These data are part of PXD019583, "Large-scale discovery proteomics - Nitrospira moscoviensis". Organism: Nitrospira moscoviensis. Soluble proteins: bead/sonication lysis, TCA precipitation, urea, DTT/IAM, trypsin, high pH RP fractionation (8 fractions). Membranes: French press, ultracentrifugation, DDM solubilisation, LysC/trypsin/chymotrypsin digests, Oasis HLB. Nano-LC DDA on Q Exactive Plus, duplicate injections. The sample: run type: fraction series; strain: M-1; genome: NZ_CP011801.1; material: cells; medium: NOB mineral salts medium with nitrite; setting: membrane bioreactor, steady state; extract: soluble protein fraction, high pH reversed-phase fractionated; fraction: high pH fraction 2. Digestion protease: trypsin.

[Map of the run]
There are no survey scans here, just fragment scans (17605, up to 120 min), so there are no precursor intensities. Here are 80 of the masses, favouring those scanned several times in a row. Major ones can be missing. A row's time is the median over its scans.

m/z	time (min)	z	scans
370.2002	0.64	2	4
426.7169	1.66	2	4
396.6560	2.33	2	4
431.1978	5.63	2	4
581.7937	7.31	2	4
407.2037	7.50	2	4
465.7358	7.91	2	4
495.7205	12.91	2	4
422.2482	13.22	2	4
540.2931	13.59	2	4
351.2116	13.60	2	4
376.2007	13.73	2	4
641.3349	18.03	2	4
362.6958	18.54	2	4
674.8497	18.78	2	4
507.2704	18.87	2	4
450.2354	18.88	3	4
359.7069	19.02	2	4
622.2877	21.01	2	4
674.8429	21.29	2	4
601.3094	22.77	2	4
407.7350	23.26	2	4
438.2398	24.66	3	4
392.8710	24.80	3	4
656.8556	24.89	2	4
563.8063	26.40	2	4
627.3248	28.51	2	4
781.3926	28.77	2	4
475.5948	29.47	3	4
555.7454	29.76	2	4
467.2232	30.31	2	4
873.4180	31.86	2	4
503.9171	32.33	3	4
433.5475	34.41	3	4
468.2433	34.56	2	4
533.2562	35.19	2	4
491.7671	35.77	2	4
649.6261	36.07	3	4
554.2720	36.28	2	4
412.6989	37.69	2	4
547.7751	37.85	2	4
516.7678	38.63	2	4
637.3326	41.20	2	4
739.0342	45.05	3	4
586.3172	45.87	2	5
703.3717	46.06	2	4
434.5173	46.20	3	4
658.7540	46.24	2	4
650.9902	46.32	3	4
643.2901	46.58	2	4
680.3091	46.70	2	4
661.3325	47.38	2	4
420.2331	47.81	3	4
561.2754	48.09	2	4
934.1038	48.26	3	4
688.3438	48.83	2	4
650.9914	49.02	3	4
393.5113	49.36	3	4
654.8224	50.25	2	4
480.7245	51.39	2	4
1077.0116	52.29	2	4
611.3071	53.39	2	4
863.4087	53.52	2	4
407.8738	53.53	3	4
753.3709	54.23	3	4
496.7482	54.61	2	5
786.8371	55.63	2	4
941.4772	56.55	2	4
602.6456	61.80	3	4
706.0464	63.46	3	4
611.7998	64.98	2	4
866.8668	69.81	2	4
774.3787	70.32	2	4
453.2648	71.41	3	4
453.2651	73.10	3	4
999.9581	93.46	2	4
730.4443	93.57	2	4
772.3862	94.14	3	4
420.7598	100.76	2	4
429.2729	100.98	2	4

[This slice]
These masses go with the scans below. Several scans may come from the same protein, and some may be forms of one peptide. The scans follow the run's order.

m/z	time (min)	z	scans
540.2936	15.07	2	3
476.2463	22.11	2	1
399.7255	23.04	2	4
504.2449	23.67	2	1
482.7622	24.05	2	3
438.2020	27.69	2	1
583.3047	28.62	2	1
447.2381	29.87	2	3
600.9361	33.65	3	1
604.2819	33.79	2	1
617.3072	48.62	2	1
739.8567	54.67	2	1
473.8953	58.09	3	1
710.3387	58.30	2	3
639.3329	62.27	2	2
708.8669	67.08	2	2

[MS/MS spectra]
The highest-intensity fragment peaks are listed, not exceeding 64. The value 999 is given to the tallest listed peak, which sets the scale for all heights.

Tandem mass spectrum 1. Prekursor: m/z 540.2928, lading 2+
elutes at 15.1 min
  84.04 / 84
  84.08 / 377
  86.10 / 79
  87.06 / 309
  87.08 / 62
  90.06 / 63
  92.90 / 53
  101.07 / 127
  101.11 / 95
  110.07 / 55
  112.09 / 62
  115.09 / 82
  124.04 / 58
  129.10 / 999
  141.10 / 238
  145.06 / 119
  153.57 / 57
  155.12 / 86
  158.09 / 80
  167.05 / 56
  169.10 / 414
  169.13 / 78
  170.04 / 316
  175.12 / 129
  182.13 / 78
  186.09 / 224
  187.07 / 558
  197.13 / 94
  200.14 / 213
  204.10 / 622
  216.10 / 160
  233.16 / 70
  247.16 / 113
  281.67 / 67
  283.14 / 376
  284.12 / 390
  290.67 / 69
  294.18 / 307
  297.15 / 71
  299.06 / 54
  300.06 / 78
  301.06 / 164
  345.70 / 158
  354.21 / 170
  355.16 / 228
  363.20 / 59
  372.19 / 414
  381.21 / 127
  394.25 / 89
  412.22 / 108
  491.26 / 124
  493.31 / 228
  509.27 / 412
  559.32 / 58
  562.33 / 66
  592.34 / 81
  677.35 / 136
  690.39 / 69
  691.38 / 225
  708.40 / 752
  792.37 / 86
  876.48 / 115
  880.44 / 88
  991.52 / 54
Call: KAPPVSQPANA (confident)
From: HEAT repeat domain-containing protein (NITMOv2_1179, A0A0K2G9J4)
Interpreted peaks:
immonium Q-NH3 84.04
immonium K-NH3 84.08
immonium N 87.06
y1 90.06
immonium Q 101.07
a1 101.11
b2-H2O 182.13
y2-H2O 186.09
y2-NH3 187.07
b2 200.14
y2 204.10
b5(2+) 247.16
b6-H2O(2+) 281.67
internal PAN 283.14
b6(2+) 290.67
internal PPV 294.18
internal QPA 297.15
b7-H2O(2+) 345.70
y4-NH3 355.16
y4 372.19
internal PPVS 381.21
b4 394.25
internal PVSQ 412.22
b5 493.31
internal PPVSQ 509.27
b6-H2O 562.33
b7-H2O 690.39
b7-NH3 691.38
b7 708.40
b9 876.48
y9 880.44

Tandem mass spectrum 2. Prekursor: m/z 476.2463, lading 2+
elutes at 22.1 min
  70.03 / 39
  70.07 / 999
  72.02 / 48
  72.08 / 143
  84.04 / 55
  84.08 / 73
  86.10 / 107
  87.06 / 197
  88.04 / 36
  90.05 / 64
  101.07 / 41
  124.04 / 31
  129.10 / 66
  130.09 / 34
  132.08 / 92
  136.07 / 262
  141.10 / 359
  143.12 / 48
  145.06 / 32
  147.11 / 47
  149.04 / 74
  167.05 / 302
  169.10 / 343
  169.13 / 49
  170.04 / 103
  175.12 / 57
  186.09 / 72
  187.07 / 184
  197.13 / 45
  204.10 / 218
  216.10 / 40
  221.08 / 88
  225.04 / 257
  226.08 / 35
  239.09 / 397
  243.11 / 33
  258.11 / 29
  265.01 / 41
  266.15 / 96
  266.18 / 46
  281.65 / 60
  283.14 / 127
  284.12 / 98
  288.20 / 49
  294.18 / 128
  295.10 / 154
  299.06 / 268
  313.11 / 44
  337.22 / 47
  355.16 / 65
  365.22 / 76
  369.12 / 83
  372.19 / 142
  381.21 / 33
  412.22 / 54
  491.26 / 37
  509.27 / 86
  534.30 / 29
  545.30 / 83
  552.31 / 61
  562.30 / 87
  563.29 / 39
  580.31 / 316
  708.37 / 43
Relative to scan 1, the neutral mass is about 128.09 Da lighter. Shared peaks include that scan's y1, y2 and y4. Shifted by that mass: that scan's b4 to 266.15 (b3 here), b5 to 365.22 (b4 here), b7 to 580.31 (b6 here).
Call: APPVSQPANA (confident)
From: HEAT repeat domain-containing protein (NITMOv2_1179, A0A0K2G9J4)
Interpreted peaks:
immonium P 70.07
immonium V 72.08
immonium Q-NH3 84.04
immonium N 87.06
y1 90.05
immonium Q 101.07
a2 141.10
b2 169.10
internal PV-CO 169.13
y2-H2O 186.09
y2-NH3 187.07
internal PV 197.13
y2 204.10
internal SQ 216.10
y3-NH3 258.11
b3 266.15
internal PAN 283.14
internal PPV 294.18
a4 337.22
y4-NH3 355.16
b4 365.22
y4 372.19
internal PPVS 381.21
internal PVSQ 412.22
internal PPVSQ 509.27
a6 552.31
b6-H2O 562.30
b6 580.31

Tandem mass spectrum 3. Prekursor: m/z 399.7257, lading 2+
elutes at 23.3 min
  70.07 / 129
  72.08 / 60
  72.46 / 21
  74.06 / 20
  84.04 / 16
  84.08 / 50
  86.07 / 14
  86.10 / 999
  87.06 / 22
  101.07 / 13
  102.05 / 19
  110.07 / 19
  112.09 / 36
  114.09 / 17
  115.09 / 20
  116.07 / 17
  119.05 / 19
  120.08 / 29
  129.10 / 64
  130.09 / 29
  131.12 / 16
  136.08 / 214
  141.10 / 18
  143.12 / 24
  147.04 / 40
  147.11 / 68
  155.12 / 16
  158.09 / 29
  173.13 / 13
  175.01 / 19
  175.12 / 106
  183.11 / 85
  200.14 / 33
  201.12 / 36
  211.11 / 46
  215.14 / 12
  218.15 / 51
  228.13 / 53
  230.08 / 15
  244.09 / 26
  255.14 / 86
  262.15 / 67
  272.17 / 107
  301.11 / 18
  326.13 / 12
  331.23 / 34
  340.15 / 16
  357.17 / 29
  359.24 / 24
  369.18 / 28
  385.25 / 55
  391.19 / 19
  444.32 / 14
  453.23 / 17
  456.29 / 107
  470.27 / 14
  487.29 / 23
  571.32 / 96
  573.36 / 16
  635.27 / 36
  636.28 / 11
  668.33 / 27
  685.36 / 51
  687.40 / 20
Call: LNDALPR (confident)
From: Urease subunit alpha (ureC, A0A0K2G9Q9)
Interpreted peaks:
immonium P 70.07
immonium L/I 86.10
immonium N 87.06
immonium R-NH3 112.09
y1-NH3 158.09
y1 175.12
a2 200.14
b2-NH3 211.11
b2 228.13
internal ND 230.08
y2-NH3 255.14
y2 272.17
internal NDA 301.11
b3-NH3 326.13
y3 385.25
y4 456.29
y5 571.32
y6-NH3 668.33
y6 685.36

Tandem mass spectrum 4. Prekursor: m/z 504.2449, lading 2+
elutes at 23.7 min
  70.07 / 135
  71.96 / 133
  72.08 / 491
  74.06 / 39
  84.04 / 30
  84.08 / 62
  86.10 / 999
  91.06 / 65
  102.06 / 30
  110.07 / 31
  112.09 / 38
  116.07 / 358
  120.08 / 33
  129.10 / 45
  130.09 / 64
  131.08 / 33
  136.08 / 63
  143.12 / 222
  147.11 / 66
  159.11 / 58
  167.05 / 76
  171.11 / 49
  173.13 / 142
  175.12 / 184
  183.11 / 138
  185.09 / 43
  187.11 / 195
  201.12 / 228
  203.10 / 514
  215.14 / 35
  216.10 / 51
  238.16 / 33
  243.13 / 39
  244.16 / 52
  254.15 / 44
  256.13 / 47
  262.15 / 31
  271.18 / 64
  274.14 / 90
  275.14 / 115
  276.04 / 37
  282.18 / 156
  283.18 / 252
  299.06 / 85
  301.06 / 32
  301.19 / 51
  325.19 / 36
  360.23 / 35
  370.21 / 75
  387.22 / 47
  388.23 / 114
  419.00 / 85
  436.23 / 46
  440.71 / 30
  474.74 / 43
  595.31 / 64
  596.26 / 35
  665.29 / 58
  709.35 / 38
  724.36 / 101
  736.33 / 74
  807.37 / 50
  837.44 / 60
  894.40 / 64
Call: LSAANDNFR (confident)
From: Urease subunit alpha (ureC, A0A0K2G9Q9)
Interpreted peaks:
immonium L/I 86.10
immonium R-NH3 112.09
immonium F 120.08
a2 173.13
y1 175.12
b2-H2O 183.11
b2 201.12
a3 244.16
b3-H2O 254.15
y3 436.23
y5 665.29
y6 736.33
y7 807.37
y8 894.40

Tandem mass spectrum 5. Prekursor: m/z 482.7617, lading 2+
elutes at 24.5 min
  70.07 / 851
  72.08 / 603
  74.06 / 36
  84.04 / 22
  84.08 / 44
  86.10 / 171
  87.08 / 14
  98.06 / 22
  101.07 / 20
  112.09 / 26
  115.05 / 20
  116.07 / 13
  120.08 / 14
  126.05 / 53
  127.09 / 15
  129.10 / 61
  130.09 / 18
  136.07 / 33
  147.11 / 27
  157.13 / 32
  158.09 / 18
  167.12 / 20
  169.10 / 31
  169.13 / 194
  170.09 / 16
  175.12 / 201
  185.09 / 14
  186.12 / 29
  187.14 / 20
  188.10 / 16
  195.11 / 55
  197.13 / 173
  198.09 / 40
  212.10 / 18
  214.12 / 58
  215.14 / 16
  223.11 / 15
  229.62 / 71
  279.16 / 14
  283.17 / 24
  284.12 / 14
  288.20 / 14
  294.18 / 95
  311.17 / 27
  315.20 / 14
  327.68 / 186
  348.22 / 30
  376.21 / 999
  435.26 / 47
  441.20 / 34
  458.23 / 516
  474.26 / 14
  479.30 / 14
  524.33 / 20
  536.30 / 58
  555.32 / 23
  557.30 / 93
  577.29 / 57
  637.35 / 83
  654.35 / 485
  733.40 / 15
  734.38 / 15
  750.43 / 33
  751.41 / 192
Call: GGVPPVPADR (confident)
From: Putative pterin-4-alpha-carbinolamine dehydratase (NITMOv2_0037, A0A0K2G692)
Interpreted peaks:
immonium P 70.07
immonium V 72.08
immonium R-NH3 112.09
b2 115.05
y1-NH3 158.09
internal PP-CO 167.12
internal PA 169.10
internal VP-CO 169.13
y1 175.12
a3 186.12
internal PP 195.11
internal VP 197.13
b3 214.12
y5(2+) 279.16
a4 283.17
internal PAD 284.12
internal VPP 294.18
b4 311.17
y6(2+) 327.68
y7(2+) 376.21
y4-NH3 441.20
y4 458.23
y5 557.30
internal PPVPAD 577.29
y6 654.35
y7-H2O 733.40
y7-NH3 734.38
y7 751.41

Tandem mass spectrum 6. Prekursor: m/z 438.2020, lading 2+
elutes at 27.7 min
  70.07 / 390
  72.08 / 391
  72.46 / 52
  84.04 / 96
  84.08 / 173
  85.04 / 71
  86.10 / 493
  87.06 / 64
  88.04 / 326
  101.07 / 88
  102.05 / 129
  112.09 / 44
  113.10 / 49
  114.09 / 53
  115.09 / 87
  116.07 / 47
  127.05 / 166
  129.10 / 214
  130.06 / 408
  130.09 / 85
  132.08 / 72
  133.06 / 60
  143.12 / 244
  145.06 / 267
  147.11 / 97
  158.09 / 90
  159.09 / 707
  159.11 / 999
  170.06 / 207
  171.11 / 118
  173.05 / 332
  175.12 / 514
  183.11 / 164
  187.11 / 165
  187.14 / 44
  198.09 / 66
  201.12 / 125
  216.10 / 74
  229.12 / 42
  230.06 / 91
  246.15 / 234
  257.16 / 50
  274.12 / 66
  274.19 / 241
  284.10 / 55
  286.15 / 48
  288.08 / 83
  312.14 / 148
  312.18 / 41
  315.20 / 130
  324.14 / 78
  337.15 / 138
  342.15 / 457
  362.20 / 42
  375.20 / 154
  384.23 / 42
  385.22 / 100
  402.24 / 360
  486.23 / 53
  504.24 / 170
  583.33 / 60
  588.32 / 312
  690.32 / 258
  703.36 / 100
Call: DGDWQVR (confident)
From: HEAT repeat domain-containing protein (NITMOv2_1179, A0A0K2G9J4)
Interpreted peaks:
immonium V 72.08
immonium Q-NH3 84.04
a1 88.04
immonium Q 101.07
immonium R-NH3 112.09
a2 145.06
y1-NH3 158.09
immonium W 159.09
b2 173.05
y1 175.12
y2-NH3 257.16
y2 274.19
y4-NH3(2+) 286.15
b3 288.08
y3-H2O 384.23
y3-NH3 385.22
y3 402.24
y4 588.32

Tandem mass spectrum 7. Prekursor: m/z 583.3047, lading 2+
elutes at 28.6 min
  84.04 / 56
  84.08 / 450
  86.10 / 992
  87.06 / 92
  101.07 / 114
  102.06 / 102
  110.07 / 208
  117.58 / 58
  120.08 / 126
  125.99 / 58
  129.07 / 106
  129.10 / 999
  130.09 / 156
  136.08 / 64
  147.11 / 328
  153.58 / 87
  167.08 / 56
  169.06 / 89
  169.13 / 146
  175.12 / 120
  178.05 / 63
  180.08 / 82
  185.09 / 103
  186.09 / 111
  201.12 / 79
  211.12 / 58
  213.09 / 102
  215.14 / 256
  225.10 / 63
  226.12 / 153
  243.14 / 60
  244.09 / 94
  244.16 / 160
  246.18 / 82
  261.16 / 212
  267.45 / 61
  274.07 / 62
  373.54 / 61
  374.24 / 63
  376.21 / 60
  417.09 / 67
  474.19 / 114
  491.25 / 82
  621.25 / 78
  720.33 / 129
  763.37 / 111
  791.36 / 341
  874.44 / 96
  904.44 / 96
Call: DRSDFVAINK with an M+1 precursor (confident)
From: Uncharacterized protein (NITMOv2_4189, A0A0K2GI85)
Interpreted peaks:
immonium K-NH3 84.08
immonium L/I 86.10
immonium N 87.06
immonium F 120.08
y1-H2O 129.10
y1-NH3 130.09
y1 147.11
y2 261.16
y3 374.24
b4 474.19
b5 621.25
b6 720.33
a7 763.37
b7 791.36
b8 904.44

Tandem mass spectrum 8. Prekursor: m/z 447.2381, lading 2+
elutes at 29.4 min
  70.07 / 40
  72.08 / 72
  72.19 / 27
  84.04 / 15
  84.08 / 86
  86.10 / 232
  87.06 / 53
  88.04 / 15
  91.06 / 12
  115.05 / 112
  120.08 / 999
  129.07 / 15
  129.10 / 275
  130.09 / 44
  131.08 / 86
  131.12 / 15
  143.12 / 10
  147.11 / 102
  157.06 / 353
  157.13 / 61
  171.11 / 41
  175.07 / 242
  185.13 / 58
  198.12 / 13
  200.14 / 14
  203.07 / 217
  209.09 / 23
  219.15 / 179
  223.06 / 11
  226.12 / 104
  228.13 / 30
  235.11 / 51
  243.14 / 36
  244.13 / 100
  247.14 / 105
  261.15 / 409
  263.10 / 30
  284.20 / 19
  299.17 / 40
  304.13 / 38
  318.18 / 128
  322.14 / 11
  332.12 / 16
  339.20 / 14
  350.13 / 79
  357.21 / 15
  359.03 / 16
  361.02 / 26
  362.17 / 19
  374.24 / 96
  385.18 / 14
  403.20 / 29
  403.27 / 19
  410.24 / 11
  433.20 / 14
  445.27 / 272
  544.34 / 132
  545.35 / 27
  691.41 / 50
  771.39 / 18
Call: SDFVAINK (confident)
From: Uncharacterized protein (NITMOv2_4189, A0A0K2GI85)
Interpreted peaks:
immonium V 72.08
immonium K-NH3 84.08
immonium L/I 86.10
immonium N 87.06
immonium D 88.04
immonium F 120.08
y1-H2O 129.10
y1-NH3 130.09
internal VA-CO 143.12
y1 147.11
internal AI-CO 157.13
internal VA 171.11
a2 175.07
internal AI 185.13
internal IN-CO 200.14
b2 203.07
internal FV-CO 219.15
internal IN 228.13
internal DF-CO 235.11
y2-H2O 243.14
y2-NH3 244.13
internal FV 247.14
y2 261.15
internal DF 263.10
internal VAI 284.20
internal AIN 299.17
internal FVA 318.18
a3 322.14
b3-H2O 332.12
b3 350.13
y3-NH3 357.21
internal DFV 362.17
y3 374.24
internal DFVA 433.20
y4 445.27
y5 544.34
y6 691.41

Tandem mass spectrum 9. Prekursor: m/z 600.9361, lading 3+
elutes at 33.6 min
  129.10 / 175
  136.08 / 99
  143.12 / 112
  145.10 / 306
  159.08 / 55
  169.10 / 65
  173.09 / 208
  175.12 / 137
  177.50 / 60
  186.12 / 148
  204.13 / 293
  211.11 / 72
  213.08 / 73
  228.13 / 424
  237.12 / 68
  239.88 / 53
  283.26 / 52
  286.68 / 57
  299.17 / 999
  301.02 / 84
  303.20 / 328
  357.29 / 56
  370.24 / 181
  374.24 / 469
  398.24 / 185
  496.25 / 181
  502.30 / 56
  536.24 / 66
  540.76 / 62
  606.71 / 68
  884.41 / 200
Call: TATYEDHVTTADGTYR (leaning)
From: histidine kinase (NITMOv2_0175, A0A0K2G6Q8), if the peptide is right
Interpreted peaks:
immonium Y 136.08
a2 145.10
b2 173.09
y1 175.12
y4 496.25
y8 884.41

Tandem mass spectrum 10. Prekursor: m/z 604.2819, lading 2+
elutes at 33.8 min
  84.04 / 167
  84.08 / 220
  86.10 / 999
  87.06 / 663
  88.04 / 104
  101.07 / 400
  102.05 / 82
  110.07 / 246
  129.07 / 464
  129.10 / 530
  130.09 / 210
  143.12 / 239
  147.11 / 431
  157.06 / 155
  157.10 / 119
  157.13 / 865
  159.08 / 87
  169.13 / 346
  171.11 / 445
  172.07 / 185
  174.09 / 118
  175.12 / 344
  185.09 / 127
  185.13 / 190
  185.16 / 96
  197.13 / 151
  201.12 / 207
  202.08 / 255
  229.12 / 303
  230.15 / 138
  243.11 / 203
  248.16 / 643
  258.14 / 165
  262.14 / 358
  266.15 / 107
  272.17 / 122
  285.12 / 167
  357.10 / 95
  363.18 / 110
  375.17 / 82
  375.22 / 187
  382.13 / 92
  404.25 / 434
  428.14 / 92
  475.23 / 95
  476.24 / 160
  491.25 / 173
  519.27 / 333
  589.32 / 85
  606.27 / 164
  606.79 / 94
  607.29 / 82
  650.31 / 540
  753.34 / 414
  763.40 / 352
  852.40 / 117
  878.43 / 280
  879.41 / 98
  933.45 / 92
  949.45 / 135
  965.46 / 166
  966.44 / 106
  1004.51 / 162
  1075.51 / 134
Call: AGNSDLMDGVTK (confident)
From: Urease subunit alpha (ureC, A0A0K2G9Q9)
Interpreted peaks:
immonium K-NH3 84.08
immonium L/I 86.10
immonium N 87.06
immonium D 88.04
a2 101.07
b2 129.07
y1-H2O 129.10
y1-NH3 130.09
y1 147.11
y2-H2O 230.15
b3 243.11
y2 248.16
y4 404.25
b5-NH3 428.14
y5 519.27
y6 650.31
y7 763.40
y8 878.43
y9 965.46
Probable second peptide in the scan: VASPVFDGASEK (2+, m/z 603.80): b2 171.11, b3 258.14, y3 363.18, y5 491.25, y6 606.27, y7 753.34

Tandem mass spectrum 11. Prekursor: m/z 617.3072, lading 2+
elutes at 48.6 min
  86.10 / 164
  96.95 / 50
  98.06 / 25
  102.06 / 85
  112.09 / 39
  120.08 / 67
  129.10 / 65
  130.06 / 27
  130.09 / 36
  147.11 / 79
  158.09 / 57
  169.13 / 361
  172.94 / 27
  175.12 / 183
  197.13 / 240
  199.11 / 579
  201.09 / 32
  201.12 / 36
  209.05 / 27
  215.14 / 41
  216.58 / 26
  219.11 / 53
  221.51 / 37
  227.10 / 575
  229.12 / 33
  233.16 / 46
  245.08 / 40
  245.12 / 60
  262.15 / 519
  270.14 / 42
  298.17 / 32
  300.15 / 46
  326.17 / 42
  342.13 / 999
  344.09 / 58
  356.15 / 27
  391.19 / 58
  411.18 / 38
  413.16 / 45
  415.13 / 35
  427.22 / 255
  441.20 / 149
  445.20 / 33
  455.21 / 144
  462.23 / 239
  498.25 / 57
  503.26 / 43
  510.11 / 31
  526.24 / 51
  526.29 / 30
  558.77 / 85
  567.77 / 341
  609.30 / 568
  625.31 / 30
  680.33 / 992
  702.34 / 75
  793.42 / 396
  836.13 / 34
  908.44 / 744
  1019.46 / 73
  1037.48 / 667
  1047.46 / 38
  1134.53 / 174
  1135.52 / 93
Call: VPEDIAFAESR (confident)
From: Urease subunit alpha (ureC, A0A0K2G9Q9)
Interpreted peaks:
immonium L/I 86.10
immonium E 102.06
immonium R-NH3 112.09
immonium F 120.08
y1-NH3 158.09
a2 169.13
y1 175.12
b2 197.13
internal PE-CO 199.11
internal AE 201.09
internal DI-CO 201.12
internal AF 219.11
internal PE 227.10
internal DI 229.12
internal ED 245.08
y2-NH3 245.12
y2 262.15
a3 298.17
internal DIA 300.15
b3 326.17
internal PED 342.13
y3 391.19
b4 441.20
y4-NH3 445.20
internal PEDI 455.21
y4 462.23
y10-H2O(2+) 558.77
y10(2+) 567.77
y5 609.30
b6 625.31
y6 680.33
y7 793.42
y8 908.44
y9 1037.48
y10 1134.53

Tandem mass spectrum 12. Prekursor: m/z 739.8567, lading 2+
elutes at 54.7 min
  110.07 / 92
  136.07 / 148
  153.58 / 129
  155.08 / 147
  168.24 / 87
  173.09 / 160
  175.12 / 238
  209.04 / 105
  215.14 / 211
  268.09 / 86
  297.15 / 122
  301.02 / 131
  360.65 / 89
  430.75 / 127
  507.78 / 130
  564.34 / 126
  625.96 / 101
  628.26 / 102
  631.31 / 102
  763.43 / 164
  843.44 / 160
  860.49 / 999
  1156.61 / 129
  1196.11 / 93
Call: ATSDDEPAQYILR (fairly confident)
From: histidine kinase (NITMOv2_0175, A0A0K2G6Q8)
Interpreted peaks:
immonium Y 136.07
b2-H2O 155.08
b2 173.09
y1 175.12
internal PAQ 297.15
y7(2+) 430.75
y4 564.34
y6 763.43
y7 860.49

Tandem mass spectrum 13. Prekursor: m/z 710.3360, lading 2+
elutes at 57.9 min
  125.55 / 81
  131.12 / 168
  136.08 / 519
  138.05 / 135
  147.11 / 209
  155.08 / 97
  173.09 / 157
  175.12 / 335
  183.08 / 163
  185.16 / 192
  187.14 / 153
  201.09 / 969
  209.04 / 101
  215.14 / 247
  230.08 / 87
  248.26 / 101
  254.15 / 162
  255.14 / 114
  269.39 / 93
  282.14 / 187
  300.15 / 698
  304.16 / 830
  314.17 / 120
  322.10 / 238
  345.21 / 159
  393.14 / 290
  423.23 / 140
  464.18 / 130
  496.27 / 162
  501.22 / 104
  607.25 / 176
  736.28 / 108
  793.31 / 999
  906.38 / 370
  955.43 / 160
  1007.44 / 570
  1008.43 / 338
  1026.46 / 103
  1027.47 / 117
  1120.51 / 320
Call: EAVITLGEMGDER (fairly confident)
From: HEAT repeat domain-containing protein (NITMOv2_1179, A0A0K2G9J4)
Interpreted peaks:
a2 173.09
y1 175.12
b2-H2O 183.08
internal IT-CO 187.14
b2 201.09
internal IT 215.14
b3-H2O 282.14
b3 300.15
y2 304.16
b5-H2O 496.27
y5 607.25
y6 736.28
y7 793.31
y8 906.38
y9 1007.44
y10 1120.51

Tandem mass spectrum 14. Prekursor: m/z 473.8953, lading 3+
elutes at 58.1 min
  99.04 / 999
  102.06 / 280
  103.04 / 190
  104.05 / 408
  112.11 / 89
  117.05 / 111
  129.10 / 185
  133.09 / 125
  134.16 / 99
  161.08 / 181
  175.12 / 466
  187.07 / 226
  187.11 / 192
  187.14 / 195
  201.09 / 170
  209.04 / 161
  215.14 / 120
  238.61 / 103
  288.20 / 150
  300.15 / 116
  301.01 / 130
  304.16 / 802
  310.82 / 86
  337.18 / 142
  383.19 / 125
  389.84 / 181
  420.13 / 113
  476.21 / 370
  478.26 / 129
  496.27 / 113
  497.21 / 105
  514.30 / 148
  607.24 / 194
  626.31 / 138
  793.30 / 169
Same neutral mass as scan 13, at another charge and at about the same time. The peaks in common include scan 13's b2, b3, y1, y2 and y5.
Call: EAVITLGEMGDER (confident)
From: HEAT repeat domain-containing protein (NITMOv2_1179, A0A0K2G9J4)
Interpreted peaks:
a1 102.06
immonium M 104.05
y1 175.12
internal GE 187.07
internal IT-CO 187.14
b2 201.09
internal IT 215.14
y4(2+) 238.61
b3 300.15
y2 304.16
y4 476.21
b5-H2O 496.27
b5 514.30
y5 607.24

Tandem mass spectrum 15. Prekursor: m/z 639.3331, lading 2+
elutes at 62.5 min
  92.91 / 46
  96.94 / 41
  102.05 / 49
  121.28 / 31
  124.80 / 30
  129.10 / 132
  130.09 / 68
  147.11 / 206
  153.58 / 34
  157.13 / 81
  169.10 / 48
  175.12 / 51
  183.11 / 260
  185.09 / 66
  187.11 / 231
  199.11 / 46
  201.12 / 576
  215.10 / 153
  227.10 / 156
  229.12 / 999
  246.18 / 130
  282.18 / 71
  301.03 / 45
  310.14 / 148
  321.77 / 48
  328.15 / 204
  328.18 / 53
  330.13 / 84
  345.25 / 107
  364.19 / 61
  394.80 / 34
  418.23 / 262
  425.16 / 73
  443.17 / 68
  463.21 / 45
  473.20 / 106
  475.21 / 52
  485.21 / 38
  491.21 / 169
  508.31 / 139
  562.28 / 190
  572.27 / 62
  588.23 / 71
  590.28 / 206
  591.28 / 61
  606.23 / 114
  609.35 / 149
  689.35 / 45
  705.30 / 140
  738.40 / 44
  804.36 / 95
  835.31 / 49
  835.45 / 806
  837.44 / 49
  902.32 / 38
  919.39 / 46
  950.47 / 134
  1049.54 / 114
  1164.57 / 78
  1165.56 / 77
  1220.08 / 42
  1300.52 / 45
Call: IDVDPETYVVK (confident)
From: Urease subunit alpha (ureC, A0A0K2G9Q9)
Interpreted peaks:
immonium E 102.05
y1-H2O 129.10
y1-NH3 130.09
y1 147.11
internal DV-CO 187.11
internal PE-CO 199.11
a2 201.12
internal DV 215.10
internal PE 227.10
b2 229.12
y2 246.18
internal PET-H2O 310.14
internal PET 328.15
b3 328.18
internal DVD 330.13
y3 345.25
internal TYV 364.19
y7(2+) 418.23
internal DPET 443.17
y4 508.31
y5 609.35
internal PETYVV 689.35
y6 738.40
y7 835.45
y8 950.47
y9 1049.54
y10 1164.57

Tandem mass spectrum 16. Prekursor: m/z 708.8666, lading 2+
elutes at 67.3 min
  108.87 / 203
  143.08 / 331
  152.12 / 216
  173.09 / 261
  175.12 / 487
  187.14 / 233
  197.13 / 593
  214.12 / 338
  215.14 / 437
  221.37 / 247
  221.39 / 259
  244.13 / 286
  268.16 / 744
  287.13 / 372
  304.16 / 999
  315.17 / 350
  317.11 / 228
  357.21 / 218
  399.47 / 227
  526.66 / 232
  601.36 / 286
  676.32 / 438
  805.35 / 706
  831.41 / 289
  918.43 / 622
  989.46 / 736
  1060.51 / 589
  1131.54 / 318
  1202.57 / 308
Call: LTAAAALESIGDER (fairly confident)
From: HEAT repeat domain-containing protein (NITMOv2_1179, A0A0K2G9J4)
Interpreted peaks:
internal AA 143.08
internal TA 173.09
y1 175.12
a2 187.14
b2-H2O 197.13
internal AAA 214.12
b2 215.14
internal TAA 244.13
b3-H2O 268.16
y2-NH3 287.13
y2 304.16
internal TAAA 315.17
b4 357.21
y6 676.32
y7 805.35
y8 918.43
y10 1060.51
y11 1131.54
y12 1202.57

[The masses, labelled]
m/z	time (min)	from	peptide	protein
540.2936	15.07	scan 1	KAPPVSQPANA	HEAT repeat domain-containing protein (A0A0K2G9J4)
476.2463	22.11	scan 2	APPVSQPANA	HEAT repeat domain-containing protein (A0A0K2G9J4)
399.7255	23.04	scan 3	LNDALPR	ureC
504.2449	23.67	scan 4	LSAANDNFR	ureC
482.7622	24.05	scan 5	GGVPPVPADR	Putative pterin-4-alpha-carbinolamine dehydratase (A0A0K2G692)
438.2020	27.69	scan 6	DGDWQVR	HEAT repeat domain-containing protein (A0A0K2G9J4)
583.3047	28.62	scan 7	DRSDFVAINK with an M+1 precursor	Uncharacterized protein (A0A0K2GI85)
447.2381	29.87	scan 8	SDFVAINK	Uncharacterized protein (A0A0K2GI85)
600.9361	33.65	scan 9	TATYEDHVTTADGTYR (uncertain)	histidine kinase (A0A0K2G6Q8), if the peptide is right
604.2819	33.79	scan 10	AGNSDLMDGVTK	ureC
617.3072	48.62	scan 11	VPEDIAFAESR	ureC
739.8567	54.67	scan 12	ATSDDEPAQYILR	histidine kinase (A0A0K2G6Q8)
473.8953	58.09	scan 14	EAVITLGEMGDER	HEAT repeat domain-containing protein (A0A0K2G9J4)
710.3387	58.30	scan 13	EAVITLGEMGDER	HEAT repeat domain-containing protein (A0A0K2G9J4)
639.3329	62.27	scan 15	IDVDPETYVVK	ureC
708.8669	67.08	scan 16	LTAAAALESIGDER	HEAT repeat domain-containing protein (A0A0K2G9J4)

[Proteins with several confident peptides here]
- Scans 1, 2, 6, 13, 14 and 16: 5 peptides of HEAT repeat domain-containing protein (NITMOv2_1179, A0A0K2G9J4). These scans cover residues 74-86, 97-103, 222-235 and 264-274 of its 274 residues.
- Scans 3, 4, 10, 11 and 15: 5 peptides of Urease subunit alpha (ureC, A0A0K2G9Q9). These scans cover residues 100-111, 329-339, 399-407 and 535-552 of its 575 residues.
- Scans 7 and 8: 2 peptides of Uncharacterized protein (NITMOv2_4189, A0A0K2GI85). These scans cover residues 55-64 of its 73 residues.